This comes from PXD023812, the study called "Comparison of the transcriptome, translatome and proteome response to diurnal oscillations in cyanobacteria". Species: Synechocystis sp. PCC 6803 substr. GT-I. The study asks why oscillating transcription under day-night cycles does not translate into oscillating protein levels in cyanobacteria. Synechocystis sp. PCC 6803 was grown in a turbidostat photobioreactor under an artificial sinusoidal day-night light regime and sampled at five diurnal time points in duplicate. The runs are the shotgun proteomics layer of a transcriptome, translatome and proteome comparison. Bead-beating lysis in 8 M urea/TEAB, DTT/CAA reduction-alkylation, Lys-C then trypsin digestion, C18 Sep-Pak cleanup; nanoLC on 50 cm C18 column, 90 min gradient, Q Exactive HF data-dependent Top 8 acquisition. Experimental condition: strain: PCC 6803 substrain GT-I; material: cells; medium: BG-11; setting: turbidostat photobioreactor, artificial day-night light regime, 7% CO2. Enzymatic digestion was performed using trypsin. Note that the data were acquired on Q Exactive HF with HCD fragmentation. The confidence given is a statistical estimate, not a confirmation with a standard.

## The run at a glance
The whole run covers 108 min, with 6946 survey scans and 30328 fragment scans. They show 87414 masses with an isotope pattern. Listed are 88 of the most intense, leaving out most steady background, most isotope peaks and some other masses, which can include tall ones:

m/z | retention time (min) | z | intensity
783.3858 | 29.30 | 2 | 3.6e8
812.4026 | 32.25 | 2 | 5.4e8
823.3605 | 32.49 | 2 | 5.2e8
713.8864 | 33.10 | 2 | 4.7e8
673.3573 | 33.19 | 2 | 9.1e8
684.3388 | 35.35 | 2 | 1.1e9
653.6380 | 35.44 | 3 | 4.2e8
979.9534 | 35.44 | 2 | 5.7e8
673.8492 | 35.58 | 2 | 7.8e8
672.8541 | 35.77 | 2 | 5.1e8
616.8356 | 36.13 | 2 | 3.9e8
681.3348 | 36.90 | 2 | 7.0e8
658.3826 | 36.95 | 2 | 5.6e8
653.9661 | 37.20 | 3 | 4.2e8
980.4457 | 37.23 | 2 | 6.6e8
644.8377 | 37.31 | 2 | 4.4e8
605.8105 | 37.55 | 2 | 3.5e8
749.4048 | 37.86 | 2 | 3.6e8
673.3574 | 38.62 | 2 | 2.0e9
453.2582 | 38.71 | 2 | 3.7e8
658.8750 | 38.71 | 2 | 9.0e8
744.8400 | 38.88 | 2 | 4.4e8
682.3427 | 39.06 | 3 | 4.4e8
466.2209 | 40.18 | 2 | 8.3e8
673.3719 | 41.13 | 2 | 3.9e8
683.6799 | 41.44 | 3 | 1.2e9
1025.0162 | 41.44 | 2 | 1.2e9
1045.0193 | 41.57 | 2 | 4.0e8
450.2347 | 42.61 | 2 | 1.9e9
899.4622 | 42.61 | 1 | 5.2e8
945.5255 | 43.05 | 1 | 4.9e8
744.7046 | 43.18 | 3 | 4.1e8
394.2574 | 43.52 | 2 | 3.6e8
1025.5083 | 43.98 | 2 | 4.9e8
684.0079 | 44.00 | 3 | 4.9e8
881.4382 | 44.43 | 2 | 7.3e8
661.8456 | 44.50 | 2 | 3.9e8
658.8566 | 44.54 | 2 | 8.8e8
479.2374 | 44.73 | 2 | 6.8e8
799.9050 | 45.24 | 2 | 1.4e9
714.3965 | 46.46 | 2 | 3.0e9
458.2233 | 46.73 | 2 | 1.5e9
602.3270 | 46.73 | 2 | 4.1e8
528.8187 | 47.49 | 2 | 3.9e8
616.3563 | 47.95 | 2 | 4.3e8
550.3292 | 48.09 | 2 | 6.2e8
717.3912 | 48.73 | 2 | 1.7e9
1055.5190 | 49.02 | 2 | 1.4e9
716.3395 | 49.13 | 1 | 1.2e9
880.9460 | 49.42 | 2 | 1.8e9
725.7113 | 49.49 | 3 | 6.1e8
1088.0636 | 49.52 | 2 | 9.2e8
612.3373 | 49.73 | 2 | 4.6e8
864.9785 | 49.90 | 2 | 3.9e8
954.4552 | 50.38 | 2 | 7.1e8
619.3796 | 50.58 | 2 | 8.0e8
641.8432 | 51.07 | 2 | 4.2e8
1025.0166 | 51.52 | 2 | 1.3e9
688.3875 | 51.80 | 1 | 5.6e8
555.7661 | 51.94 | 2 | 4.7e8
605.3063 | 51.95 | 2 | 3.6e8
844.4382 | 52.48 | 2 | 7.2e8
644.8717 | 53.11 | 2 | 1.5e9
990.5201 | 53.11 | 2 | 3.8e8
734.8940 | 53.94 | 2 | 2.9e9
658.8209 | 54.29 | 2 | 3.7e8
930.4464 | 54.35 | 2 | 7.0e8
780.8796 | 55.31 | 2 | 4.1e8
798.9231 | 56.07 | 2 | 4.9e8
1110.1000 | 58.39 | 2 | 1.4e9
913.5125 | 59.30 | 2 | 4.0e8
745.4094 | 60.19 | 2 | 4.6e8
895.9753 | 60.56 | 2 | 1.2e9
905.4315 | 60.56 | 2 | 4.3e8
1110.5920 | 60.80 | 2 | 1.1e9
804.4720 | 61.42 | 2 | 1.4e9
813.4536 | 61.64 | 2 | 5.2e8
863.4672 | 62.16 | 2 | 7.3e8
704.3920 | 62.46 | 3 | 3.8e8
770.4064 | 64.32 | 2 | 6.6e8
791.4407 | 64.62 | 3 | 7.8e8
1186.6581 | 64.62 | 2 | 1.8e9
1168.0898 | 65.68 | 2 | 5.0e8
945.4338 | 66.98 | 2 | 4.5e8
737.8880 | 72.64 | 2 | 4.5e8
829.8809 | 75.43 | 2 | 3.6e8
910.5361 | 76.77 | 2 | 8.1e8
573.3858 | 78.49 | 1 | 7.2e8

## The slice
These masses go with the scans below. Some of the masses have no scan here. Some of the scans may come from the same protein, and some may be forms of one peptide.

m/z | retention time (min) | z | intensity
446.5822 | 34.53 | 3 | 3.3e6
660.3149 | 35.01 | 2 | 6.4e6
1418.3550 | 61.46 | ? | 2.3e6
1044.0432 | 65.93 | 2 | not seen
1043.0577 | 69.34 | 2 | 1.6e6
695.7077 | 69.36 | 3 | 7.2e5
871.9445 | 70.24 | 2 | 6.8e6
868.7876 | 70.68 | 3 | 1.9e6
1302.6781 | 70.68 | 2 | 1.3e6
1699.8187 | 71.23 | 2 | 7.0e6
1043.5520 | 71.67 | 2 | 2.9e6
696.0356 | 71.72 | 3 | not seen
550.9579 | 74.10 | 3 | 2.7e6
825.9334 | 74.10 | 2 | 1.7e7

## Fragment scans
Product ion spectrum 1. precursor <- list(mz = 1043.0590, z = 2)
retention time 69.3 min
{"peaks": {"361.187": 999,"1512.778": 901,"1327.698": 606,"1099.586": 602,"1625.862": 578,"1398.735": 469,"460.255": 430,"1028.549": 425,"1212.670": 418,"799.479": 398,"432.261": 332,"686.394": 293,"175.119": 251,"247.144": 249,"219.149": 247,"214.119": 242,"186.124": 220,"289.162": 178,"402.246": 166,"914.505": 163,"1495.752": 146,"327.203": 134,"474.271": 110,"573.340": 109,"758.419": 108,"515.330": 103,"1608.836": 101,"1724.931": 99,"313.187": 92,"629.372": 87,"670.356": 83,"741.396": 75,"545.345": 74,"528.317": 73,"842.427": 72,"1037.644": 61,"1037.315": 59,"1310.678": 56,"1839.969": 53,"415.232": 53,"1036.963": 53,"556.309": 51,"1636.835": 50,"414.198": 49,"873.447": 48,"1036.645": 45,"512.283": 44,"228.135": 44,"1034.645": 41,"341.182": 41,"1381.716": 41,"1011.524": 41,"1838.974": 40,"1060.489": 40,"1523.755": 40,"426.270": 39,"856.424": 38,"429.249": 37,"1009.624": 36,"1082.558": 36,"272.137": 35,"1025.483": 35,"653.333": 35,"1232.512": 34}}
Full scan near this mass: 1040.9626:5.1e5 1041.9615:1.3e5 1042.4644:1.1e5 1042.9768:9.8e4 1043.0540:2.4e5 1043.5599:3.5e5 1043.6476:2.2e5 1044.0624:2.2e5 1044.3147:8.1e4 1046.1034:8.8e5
Candidates, best first:
#1 FVNVLNADLANDLGNLLNR, 0.99
Source protein: Methionine--tRNA ligase (metG, Q55729)
Marked peaks:
y1	175.119
int. VN-CO	186.124
int. VN	214.119
a2	219.149
int. LN	228.135
b2	247.144
y2-NH3	272.137
y2	289.162
int. VNV	313.187
int. NVL	327.203
b3	361.187
y3	402.246
int. LNAD	414.198
int. VNVL	426.270
a4	432.261
b4	460.255
y4	515.330
a5	545.345
b5-NH3	556.309
b5	573.340
y5	629.372
b6-NH3	670.356
y6	686.394
b7-NH3	741.396
b7	758.419
y7	799.479
b8-NH3	856.424
b8	873.447
y8	914.505
y9-NH3	1011.524
y9	1028.549
y10-NH3	1082.558
y10	1099.586
y11	1212.670
y12-NH3	1310.678
y12	1327.698
b13-H2O	1381.716
y13	1398.735
y14-NH3	1495.752
y14	1512.778
y15-NH3	1608.836
y15	1625.862
y16	1724.931
y17	1838.974
y17 M+1	1839.969

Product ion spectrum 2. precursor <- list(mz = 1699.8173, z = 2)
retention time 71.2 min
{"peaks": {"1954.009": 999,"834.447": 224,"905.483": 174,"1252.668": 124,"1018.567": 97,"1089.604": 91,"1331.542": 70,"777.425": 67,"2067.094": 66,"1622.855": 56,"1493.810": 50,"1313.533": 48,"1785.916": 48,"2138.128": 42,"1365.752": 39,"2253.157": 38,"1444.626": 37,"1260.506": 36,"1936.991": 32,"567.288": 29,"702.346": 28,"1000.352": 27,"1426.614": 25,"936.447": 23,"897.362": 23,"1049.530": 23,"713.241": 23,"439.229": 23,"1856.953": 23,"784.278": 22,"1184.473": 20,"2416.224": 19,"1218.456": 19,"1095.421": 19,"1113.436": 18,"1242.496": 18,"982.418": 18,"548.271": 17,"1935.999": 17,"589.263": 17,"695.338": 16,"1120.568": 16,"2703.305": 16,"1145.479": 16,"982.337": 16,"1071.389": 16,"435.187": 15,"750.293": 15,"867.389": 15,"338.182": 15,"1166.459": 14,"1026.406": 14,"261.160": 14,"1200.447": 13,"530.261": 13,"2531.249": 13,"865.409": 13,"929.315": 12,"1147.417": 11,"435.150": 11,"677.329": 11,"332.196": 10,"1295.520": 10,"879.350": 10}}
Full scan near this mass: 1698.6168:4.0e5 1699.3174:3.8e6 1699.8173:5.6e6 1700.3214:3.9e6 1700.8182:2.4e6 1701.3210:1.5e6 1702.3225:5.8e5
Candidates, best first: no confident match

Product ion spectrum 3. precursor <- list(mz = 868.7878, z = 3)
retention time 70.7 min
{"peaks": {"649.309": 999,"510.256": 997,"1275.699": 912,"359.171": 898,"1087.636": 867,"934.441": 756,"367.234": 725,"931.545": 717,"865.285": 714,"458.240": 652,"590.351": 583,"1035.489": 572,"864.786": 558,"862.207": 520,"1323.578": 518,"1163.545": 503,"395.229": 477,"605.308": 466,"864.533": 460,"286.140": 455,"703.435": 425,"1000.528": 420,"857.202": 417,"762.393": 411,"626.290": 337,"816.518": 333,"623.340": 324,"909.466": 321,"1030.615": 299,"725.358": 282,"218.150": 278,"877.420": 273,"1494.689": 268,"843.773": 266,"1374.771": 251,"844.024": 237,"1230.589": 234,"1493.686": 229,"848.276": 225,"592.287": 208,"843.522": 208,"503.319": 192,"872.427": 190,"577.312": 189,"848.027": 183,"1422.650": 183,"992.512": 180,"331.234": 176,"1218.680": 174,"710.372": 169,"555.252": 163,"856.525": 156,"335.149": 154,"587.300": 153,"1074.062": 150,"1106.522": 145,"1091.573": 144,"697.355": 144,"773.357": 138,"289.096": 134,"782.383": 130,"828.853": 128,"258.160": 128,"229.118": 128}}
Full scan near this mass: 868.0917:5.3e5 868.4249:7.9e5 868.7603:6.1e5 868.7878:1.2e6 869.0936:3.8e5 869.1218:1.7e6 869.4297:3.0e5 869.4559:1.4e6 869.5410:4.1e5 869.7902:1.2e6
Candidates, best first:
#1 TAWVFPGQGSQAVGMGVDLLSTAIAK, 0.99
Source protein: Malonyl CoA-acyl carrier protein transacylase (fabD, P73242)
Marked peaks:
y2	218.150
y3	331.234
b3	359.171
b4	458.240
y5	503.319
int. PGQGSQ	555.252
a5	577.312
b5-H2O	587.300
y6	590.351
b5	605.308
y7	703.435
y8	816.518
y9	931.545
y21++	1000.528
y10	1030.615
y22++	1074.062
y11	1087.636
y12	1218.680
b12	1230.589
y13	1275.699
y14	1374.771

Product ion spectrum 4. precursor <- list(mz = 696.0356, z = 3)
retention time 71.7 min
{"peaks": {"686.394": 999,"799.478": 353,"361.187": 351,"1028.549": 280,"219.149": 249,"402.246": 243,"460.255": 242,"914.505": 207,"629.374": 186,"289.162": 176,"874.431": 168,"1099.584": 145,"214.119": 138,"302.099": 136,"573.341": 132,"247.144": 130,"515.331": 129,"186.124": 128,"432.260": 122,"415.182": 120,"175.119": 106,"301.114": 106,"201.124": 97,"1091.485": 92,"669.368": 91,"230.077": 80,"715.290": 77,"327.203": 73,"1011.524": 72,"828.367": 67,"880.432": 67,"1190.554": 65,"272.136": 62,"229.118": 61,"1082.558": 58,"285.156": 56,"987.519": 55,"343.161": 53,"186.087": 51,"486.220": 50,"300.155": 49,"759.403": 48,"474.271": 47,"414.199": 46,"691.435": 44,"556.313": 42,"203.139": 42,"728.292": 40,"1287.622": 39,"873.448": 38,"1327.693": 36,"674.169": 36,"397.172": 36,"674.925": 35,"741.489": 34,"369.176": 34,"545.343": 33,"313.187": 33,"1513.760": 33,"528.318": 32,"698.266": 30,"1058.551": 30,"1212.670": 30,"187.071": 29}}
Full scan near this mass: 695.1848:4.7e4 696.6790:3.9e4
Relative to scan 1, the neutral mass is about 0.98 Da heavier. Shared peaks include that scan's y5, y6, y7, y8, y9, y10, y11 and y12. Shifted by that mass: that scan's b7 to 759.403, b8 to 874.431, y14 to 1513.760.
Candidates, best first:
#1 FVNVLN(+0.98)ADLANDLGNLLNR, 0.98
Source protein: Methionine--tRNA ligase (metG, Q55729)
Marked peaks:
y1	175.119
int. AN	186.087
int. VN-CO	186.124
int. N(+0.98)A	187.071
int. LN(+0.98)-CO	201.124
int. VN	214.119
a2	219.149
int. LN(+0.98)	229.118
int. ND	230.077
b2	247.144
y2-NH3	272.136
int. LGN	285.156
y2	289.162
int. LN(+0.98)A	300.155
int. AND	301.114
int. N(+0.98)AD	302.099
int. VNV	313.187
int. NVL	327.203
int. NDL	343.161
b3	361.187
y3	402.246
int. DLAN	414.199
int. LN(+0.98)AD	415.182
a4	432.260
b4	460.255
y4	515.331
a5	545.343
b5-NH3	556.313
b5	573.341
y5	629.374
y6-NH3	669.368
y6	686.394
b7	759.403
y7	799.478
b8	874.431
y8	914.505
b9	987.519
y9-NH3	1011.524
y9	1028.549
b10	1058.551
y10-NH3	1082.558
y10	1099.584
y11	1212.670
b12	1287.622
y12	1327.693
y14	1513.760

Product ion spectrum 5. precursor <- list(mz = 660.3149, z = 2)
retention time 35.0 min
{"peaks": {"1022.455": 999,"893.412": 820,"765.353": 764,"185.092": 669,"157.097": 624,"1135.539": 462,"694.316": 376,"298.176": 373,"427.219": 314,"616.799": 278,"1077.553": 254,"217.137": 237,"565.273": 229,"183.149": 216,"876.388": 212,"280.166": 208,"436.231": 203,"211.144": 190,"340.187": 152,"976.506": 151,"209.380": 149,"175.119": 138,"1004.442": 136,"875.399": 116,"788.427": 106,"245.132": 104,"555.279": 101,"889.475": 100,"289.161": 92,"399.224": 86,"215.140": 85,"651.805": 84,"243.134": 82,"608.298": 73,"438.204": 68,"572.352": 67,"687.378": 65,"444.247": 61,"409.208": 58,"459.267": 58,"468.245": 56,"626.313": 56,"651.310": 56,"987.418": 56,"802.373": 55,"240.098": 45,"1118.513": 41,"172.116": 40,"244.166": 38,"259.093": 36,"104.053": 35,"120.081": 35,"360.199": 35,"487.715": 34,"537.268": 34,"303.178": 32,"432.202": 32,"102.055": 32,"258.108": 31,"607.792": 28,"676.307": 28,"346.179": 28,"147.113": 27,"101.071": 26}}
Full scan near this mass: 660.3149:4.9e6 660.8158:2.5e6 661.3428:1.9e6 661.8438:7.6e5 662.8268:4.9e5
Candidates, best first:
#1 SPLEQAEEFNR, 0.99
Source protein: Methionine--tRNA ligase (metG, Q55729)
Marked peaks:
immonium Q	101.071
immonium E	102.055
immonium F	120.081
a2	157.097
y1	175.119
int. PL-CO	183.149
b2	185.092
int. PL	211.144
int. LE-CO	215.140
int. EQ-H2O	240.098
int. LE	243.134
int. EQ	258.108
int. EE	259.093
b3-H2O	280.166
y2	289.161
b3	298.176
int. PLE	340.187
a4	399.224
b4-H2O	409.208
b4	427.219
y3	436.231
y7-H2O++	438.204
int. PLEQ	468.245
b5-H2O	537.268
b5	555.279
y4	565.273
y10-H2O++	607.792
b6-H2O	608.298
y10++	616.799
b6	626.313
parent-H2O++	651.310
parent-NH3++	651.805
y5-H2O	676.307
y5	694.316
y6	765.353
y7-H2O	875.399
y7-NH3	876.388
y7	893.412
y8-H2O	1004.442
y8	1022.455
y9-NH3	1118.513
y9	1135.539

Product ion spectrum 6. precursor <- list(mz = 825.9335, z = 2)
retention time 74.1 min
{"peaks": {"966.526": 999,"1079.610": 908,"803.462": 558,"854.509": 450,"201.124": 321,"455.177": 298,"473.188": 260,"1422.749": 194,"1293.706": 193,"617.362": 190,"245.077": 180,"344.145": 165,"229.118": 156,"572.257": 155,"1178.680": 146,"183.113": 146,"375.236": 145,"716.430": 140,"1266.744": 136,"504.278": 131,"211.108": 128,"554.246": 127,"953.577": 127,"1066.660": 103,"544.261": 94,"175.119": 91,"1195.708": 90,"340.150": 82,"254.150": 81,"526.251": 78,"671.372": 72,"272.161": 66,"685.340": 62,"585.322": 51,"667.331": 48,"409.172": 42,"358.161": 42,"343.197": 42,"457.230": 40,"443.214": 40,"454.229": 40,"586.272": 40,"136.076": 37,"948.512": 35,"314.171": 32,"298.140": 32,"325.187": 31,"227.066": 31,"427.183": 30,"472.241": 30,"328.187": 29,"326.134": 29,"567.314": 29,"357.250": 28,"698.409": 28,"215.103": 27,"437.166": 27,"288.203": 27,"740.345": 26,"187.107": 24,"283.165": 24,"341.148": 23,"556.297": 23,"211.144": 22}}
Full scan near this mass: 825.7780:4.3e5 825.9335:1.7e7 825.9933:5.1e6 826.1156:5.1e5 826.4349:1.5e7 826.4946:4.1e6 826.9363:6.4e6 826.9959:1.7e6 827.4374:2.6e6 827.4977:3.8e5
Candidates, best first:
#1 EVEDVLYSVLESIR, 0.99
Source protein: Methionine--tRNA ligase (metG, Q55729)
Marked peaks:
immonium Y	136.076
y1	175.119
int. SV	187.107
a2	201.124
b2-H2O	211.108
int. DV	215.103
int. ED-H2O	227.066
b2	229.118
int. ED	245.077
y2	288.203
int. VED-H2O	326.134
int. DVL	328.187
b3-H2O	340.150
int. VED	344.145
b3	358.161
y3	375.236
int. VEDV	443.214
b4-H2O	455.177
int. EDVL	457.230
b4	473.188
y4	504.278
a5	544.261
b5-H2O	554.246
b5	572.257
y5	617.362
b6-H2O	667.331
b6	685.340
y6	716.430
y7	803.462
y8-H2O	948.512
y8	966.526
y9	1079.610
y10	1178.680
y11	1293.706
y12	1422.749
Probable second peptide in the scan: ISAIAELVPVLEAVAR [z=2] - b3 272.161, b6 585.322, b7 698.409, y8 854.509, y9 953.577, y10 1066.660, y11 1195.708, y12 1266.744

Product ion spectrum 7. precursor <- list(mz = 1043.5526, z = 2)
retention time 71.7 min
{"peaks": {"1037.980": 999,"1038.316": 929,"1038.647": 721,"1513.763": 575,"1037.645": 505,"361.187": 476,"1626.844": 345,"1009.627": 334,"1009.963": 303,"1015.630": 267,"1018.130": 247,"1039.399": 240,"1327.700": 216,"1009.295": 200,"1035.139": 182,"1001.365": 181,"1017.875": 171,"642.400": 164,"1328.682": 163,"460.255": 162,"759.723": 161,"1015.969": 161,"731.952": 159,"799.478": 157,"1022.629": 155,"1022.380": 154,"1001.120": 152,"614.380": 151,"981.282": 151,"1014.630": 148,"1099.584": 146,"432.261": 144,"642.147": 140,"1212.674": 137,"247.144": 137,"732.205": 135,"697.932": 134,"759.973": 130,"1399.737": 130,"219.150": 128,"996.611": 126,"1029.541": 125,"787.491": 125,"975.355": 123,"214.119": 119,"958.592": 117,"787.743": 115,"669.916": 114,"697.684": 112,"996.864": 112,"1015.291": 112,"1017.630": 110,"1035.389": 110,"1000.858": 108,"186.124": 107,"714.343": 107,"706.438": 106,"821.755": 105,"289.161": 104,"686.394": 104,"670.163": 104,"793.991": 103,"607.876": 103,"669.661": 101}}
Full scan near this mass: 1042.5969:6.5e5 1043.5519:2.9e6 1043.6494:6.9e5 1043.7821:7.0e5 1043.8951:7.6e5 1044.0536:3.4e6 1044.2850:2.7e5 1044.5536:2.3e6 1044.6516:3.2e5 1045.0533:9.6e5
The same neutral mass as scan 4, at another charge and at about the same time. The peaks in common include scan 4's b4, y2, y6, y7, y10, y11, y12 and y14.
Candidates, best first:
#1 FVNVLN(+0.98)ADLANDLGNLLNR, 0.65
Source protein: Methionine--tRNA ligase (metG, Q55729), if the peptide is right
Marked peaks:
a2	219.150
b2	247.144
y2	289.161
b3	361.187
a4	432.261
b4	460.255
y6	686.394
y7	799.478
y10	1099.584
y11	1212.674
y12	1327.700
y14	1513.763
y15	1626.844

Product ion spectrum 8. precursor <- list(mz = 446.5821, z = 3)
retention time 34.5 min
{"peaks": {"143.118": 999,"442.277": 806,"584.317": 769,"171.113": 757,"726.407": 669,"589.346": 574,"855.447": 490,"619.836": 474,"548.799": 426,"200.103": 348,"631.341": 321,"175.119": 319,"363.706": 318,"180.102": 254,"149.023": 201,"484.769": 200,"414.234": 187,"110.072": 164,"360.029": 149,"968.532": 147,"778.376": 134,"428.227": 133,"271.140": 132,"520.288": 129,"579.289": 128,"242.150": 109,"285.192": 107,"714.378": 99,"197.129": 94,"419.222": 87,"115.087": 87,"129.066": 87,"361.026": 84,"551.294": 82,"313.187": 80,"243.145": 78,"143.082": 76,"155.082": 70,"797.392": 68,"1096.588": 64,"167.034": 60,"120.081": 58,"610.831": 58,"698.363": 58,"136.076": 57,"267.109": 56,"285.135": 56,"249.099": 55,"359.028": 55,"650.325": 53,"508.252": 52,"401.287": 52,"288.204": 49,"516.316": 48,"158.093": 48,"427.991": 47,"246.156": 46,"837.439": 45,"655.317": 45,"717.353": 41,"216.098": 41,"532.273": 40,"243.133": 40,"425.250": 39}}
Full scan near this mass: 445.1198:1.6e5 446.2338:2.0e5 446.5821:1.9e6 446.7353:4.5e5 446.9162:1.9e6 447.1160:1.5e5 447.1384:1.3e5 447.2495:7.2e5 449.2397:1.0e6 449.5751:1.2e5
Candidates, best first:
#1 VAAGALEHFPVAR, 0.99
Source protein: Uncharacterized tRNA/rRNA methyltransferase slr0955 (slr0955, P74328)
Marked peaks:
immonium H	110.072
int. AA-CO	115.087
immonium F	120.081
int. AG	129.066
int. AA	143.082
a2	143.118
y1-NH3	158.093
b2	171.113
y1	175.119
int. PV	197.129
int. AAG	200.103
b3	242.150
int. LE	243.133
y2	246.156
int. EH-H2O	249.099
int. EH	267.109
int. AAGA	271.140
int. HF	285.135
int. AGAL	313.187
y6++	363.706
y7-H2O++	419.222
y4-NH3	425.250
y7++	428.227
y4	442.277
y8++	484.769
y9++	520.288
y10++	548.799
y11++	584.317
y5	589.346
y12-H2O++	610.831
y12++	619.836
y6	726.407
y7-H2O	837.439
y7	855.447
y8	968.532
y10	1096.588

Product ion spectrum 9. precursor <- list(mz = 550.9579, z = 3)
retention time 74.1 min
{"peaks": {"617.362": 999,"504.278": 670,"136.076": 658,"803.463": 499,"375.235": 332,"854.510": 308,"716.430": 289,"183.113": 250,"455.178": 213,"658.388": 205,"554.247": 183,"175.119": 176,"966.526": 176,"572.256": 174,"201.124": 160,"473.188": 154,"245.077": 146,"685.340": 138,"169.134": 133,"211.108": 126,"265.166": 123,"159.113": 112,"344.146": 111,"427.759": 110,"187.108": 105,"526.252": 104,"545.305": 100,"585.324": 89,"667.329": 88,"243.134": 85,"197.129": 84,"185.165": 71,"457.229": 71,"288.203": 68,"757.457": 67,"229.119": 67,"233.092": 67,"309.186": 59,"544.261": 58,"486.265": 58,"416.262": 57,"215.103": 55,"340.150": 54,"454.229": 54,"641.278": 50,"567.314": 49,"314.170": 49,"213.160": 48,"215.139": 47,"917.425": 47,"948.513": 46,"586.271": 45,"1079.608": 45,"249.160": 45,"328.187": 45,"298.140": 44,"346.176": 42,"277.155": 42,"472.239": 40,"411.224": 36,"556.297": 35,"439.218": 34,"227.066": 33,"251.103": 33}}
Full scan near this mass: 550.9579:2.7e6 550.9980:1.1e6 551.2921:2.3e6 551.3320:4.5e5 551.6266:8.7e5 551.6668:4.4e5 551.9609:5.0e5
Same neutral mass as scan 6, at another charge and at about the same time. The peaks in common include scan 6's y2, y3, y4, y5, y6, y7, y8 and y9.
Candidates, best first:
#1 EVEDVLYSVLESIR, 0.99
Source protein: Methionine--tRNA ligase (metG, Q55729)
Marked peaks:
immonium Y	136.076
int. SV-CO	159.113
y1	175.119
int. VL-CO	185.165
int. SV	187.108
a2	201.124
b2-H2O	211.108
int. VL	213.160
int. DV	215.103
int. LE-CO	215.139
int. ED-H2O	227.066
b2	229.119
int. YS-H2O	233.092
int. LE	243.134
int. ED	245.077
int. LY-CO	249.160
int. YS	251.103
int. LY	277.155
y2	288.203
y5++	309.186
int. DVL	328.187
b3-H2O	340.150
int. VED	344.146
y3	375.235
b4-H2O	455.178
int. EDVL	457.229
b4	473.188
y4-H2O	486.265
y4	504.278
a5	544.261
b5-H2O	554.247
b5	572.256
y5	617.362
b6-H2O	667.329
b6	685.340
y6	716.430
y7	803.463
b8-H2O	917.425
y8-H2O	948.513
y8	966.526
y9	1079.608
Probable second peptide in the scan: ISAIAELVPVLEAVAR [z=3] - y4 416.262, y5 545.305, b6 585.324, y6 658.388, y7 757.457, y8 854.510

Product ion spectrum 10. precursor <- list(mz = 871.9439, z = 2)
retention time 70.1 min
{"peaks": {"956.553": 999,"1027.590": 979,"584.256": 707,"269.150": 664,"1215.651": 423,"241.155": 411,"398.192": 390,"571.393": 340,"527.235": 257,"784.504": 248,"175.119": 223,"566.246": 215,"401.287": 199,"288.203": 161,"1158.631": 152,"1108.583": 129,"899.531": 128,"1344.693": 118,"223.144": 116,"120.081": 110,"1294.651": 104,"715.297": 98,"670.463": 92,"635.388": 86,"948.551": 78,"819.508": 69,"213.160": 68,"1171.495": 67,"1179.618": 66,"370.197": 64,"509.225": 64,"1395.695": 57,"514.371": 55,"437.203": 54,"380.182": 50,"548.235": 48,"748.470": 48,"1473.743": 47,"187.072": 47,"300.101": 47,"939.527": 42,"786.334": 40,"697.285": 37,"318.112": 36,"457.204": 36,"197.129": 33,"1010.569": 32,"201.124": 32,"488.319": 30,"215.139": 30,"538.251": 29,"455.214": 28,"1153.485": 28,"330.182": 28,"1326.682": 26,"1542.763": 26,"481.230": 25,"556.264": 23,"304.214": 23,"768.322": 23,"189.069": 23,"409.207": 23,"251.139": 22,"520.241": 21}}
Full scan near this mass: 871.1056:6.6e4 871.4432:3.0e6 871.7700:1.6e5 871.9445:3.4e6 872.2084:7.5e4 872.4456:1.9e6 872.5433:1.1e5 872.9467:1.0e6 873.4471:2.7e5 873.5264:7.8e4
Candidates, best first:
#1 LSFTDAC(+57.02)EAIFTLVR, 0.90
Source protein: Methionine--tRNA ligase (metG, Q55729)
Marked peaks:
immonium F	120.081
y1	175.119
b2	201.124
b3-H2O	330.182
y4	488.319
y5	635.388
y6	748.470
y7	819.508
y8	948.551
y9	1108.583
y10	1179.618
y11	1294.651
y12	1395.695
y13	1542.763

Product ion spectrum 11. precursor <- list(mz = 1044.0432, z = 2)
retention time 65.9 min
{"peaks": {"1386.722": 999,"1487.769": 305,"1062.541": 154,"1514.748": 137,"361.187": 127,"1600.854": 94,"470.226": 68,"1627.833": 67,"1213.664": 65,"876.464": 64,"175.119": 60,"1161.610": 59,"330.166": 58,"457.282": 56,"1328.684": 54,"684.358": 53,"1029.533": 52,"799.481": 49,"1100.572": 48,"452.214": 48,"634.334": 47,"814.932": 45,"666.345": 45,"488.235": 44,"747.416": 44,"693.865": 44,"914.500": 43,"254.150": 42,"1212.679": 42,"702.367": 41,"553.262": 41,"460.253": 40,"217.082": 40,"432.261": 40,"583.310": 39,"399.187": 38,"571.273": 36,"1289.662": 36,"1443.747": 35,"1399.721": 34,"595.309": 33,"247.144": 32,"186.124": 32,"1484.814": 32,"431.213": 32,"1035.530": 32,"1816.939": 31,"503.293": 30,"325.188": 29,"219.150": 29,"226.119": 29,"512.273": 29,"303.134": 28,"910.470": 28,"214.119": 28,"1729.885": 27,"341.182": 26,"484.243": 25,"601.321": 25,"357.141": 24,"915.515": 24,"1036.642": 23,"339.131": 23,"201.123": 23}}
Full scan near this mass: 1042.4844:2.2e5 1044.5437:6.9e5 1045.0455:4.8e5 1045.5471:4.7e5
Compared with scan 4, this peptide measures about 0.99 Da heavier. Shared peaks include that scan's b2, b3, b4, y1, y7 and y8. Moved by the same mass: that scan's y9 to 1029.533, y10 to 1100.572, y11 to 1213.664, y12 to 1328.684, y14 to 1514.748.
Candidates, best first:
#1 FVNVLN(+0.98)ADLAN(+0.98)DLGNLLNR, 0.99
Source protein: Methionine--tRNA ligase (metG, Q55729)
Marked peaks:
y1	175.119
a2	219.150
b2	247.144
b3	361.187
a4	432.261
b4	460.253
y7	799.481
y8	914.500
y9	1029.533
parent-NH3++	1035.530
y10	1100.572
y11	1213.664
y12	1328.684
y13	1399.721
y14	1514.748
y15	1627.833

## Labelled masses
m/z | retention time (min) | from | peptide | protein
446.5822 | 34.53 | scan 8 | VAAGALEHFPVAR | slr0955
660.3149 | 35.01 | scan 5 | SPLEQAEEFNR | metG
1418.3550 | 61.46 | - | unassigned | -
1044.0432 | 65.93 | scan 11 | FVNVLN(+0.98)ADLAN(+0.98)DLGNLLNR | metG
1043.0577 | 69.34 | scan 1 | FVNVLNADLANDLGNLLNR | metG
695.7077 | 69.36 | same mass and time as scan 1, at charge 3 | FVNVLNADLANDLGNLLNR | metG
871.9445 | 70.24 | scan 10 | LSFTDAC(+57.02)EAIFTLVR | metG
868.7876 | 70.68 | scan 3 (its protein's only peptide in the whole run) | TAWVFPGQGSQAVGMGVDLLSTAIAK | fabD (rests on one peptide)
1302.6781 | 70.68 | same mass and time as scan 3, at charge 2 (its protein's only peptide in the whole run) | TAWVFPGQGSQAVGMGVDLLSTAIAK | fabD (rests on one peptide)
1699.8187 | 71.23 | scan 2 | unassigned | -
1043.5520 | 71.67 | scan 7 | FVNVLN(+0.98)ADLANDLGNLLNR (uncertain) | metG, if the peptide is right
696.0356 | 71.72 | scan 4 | FVNVLN(+0.98)ADLANDLGNLLNR | metG
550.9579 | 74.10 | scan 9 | EVEDVLYSVLESIR | metG
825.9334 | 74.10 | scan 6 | EVEDVLYSVLESIR | metG

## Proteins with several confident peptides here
- Scans 1, 4, 5, 6, 9, 10 and 11: 4 peptides of Methionine--tRNA ligase (metG, Q55729). These scans cover residues 349-367, 412-426, 448-461 and 493-503 of its 532 residues. Scan 7 may belong here too.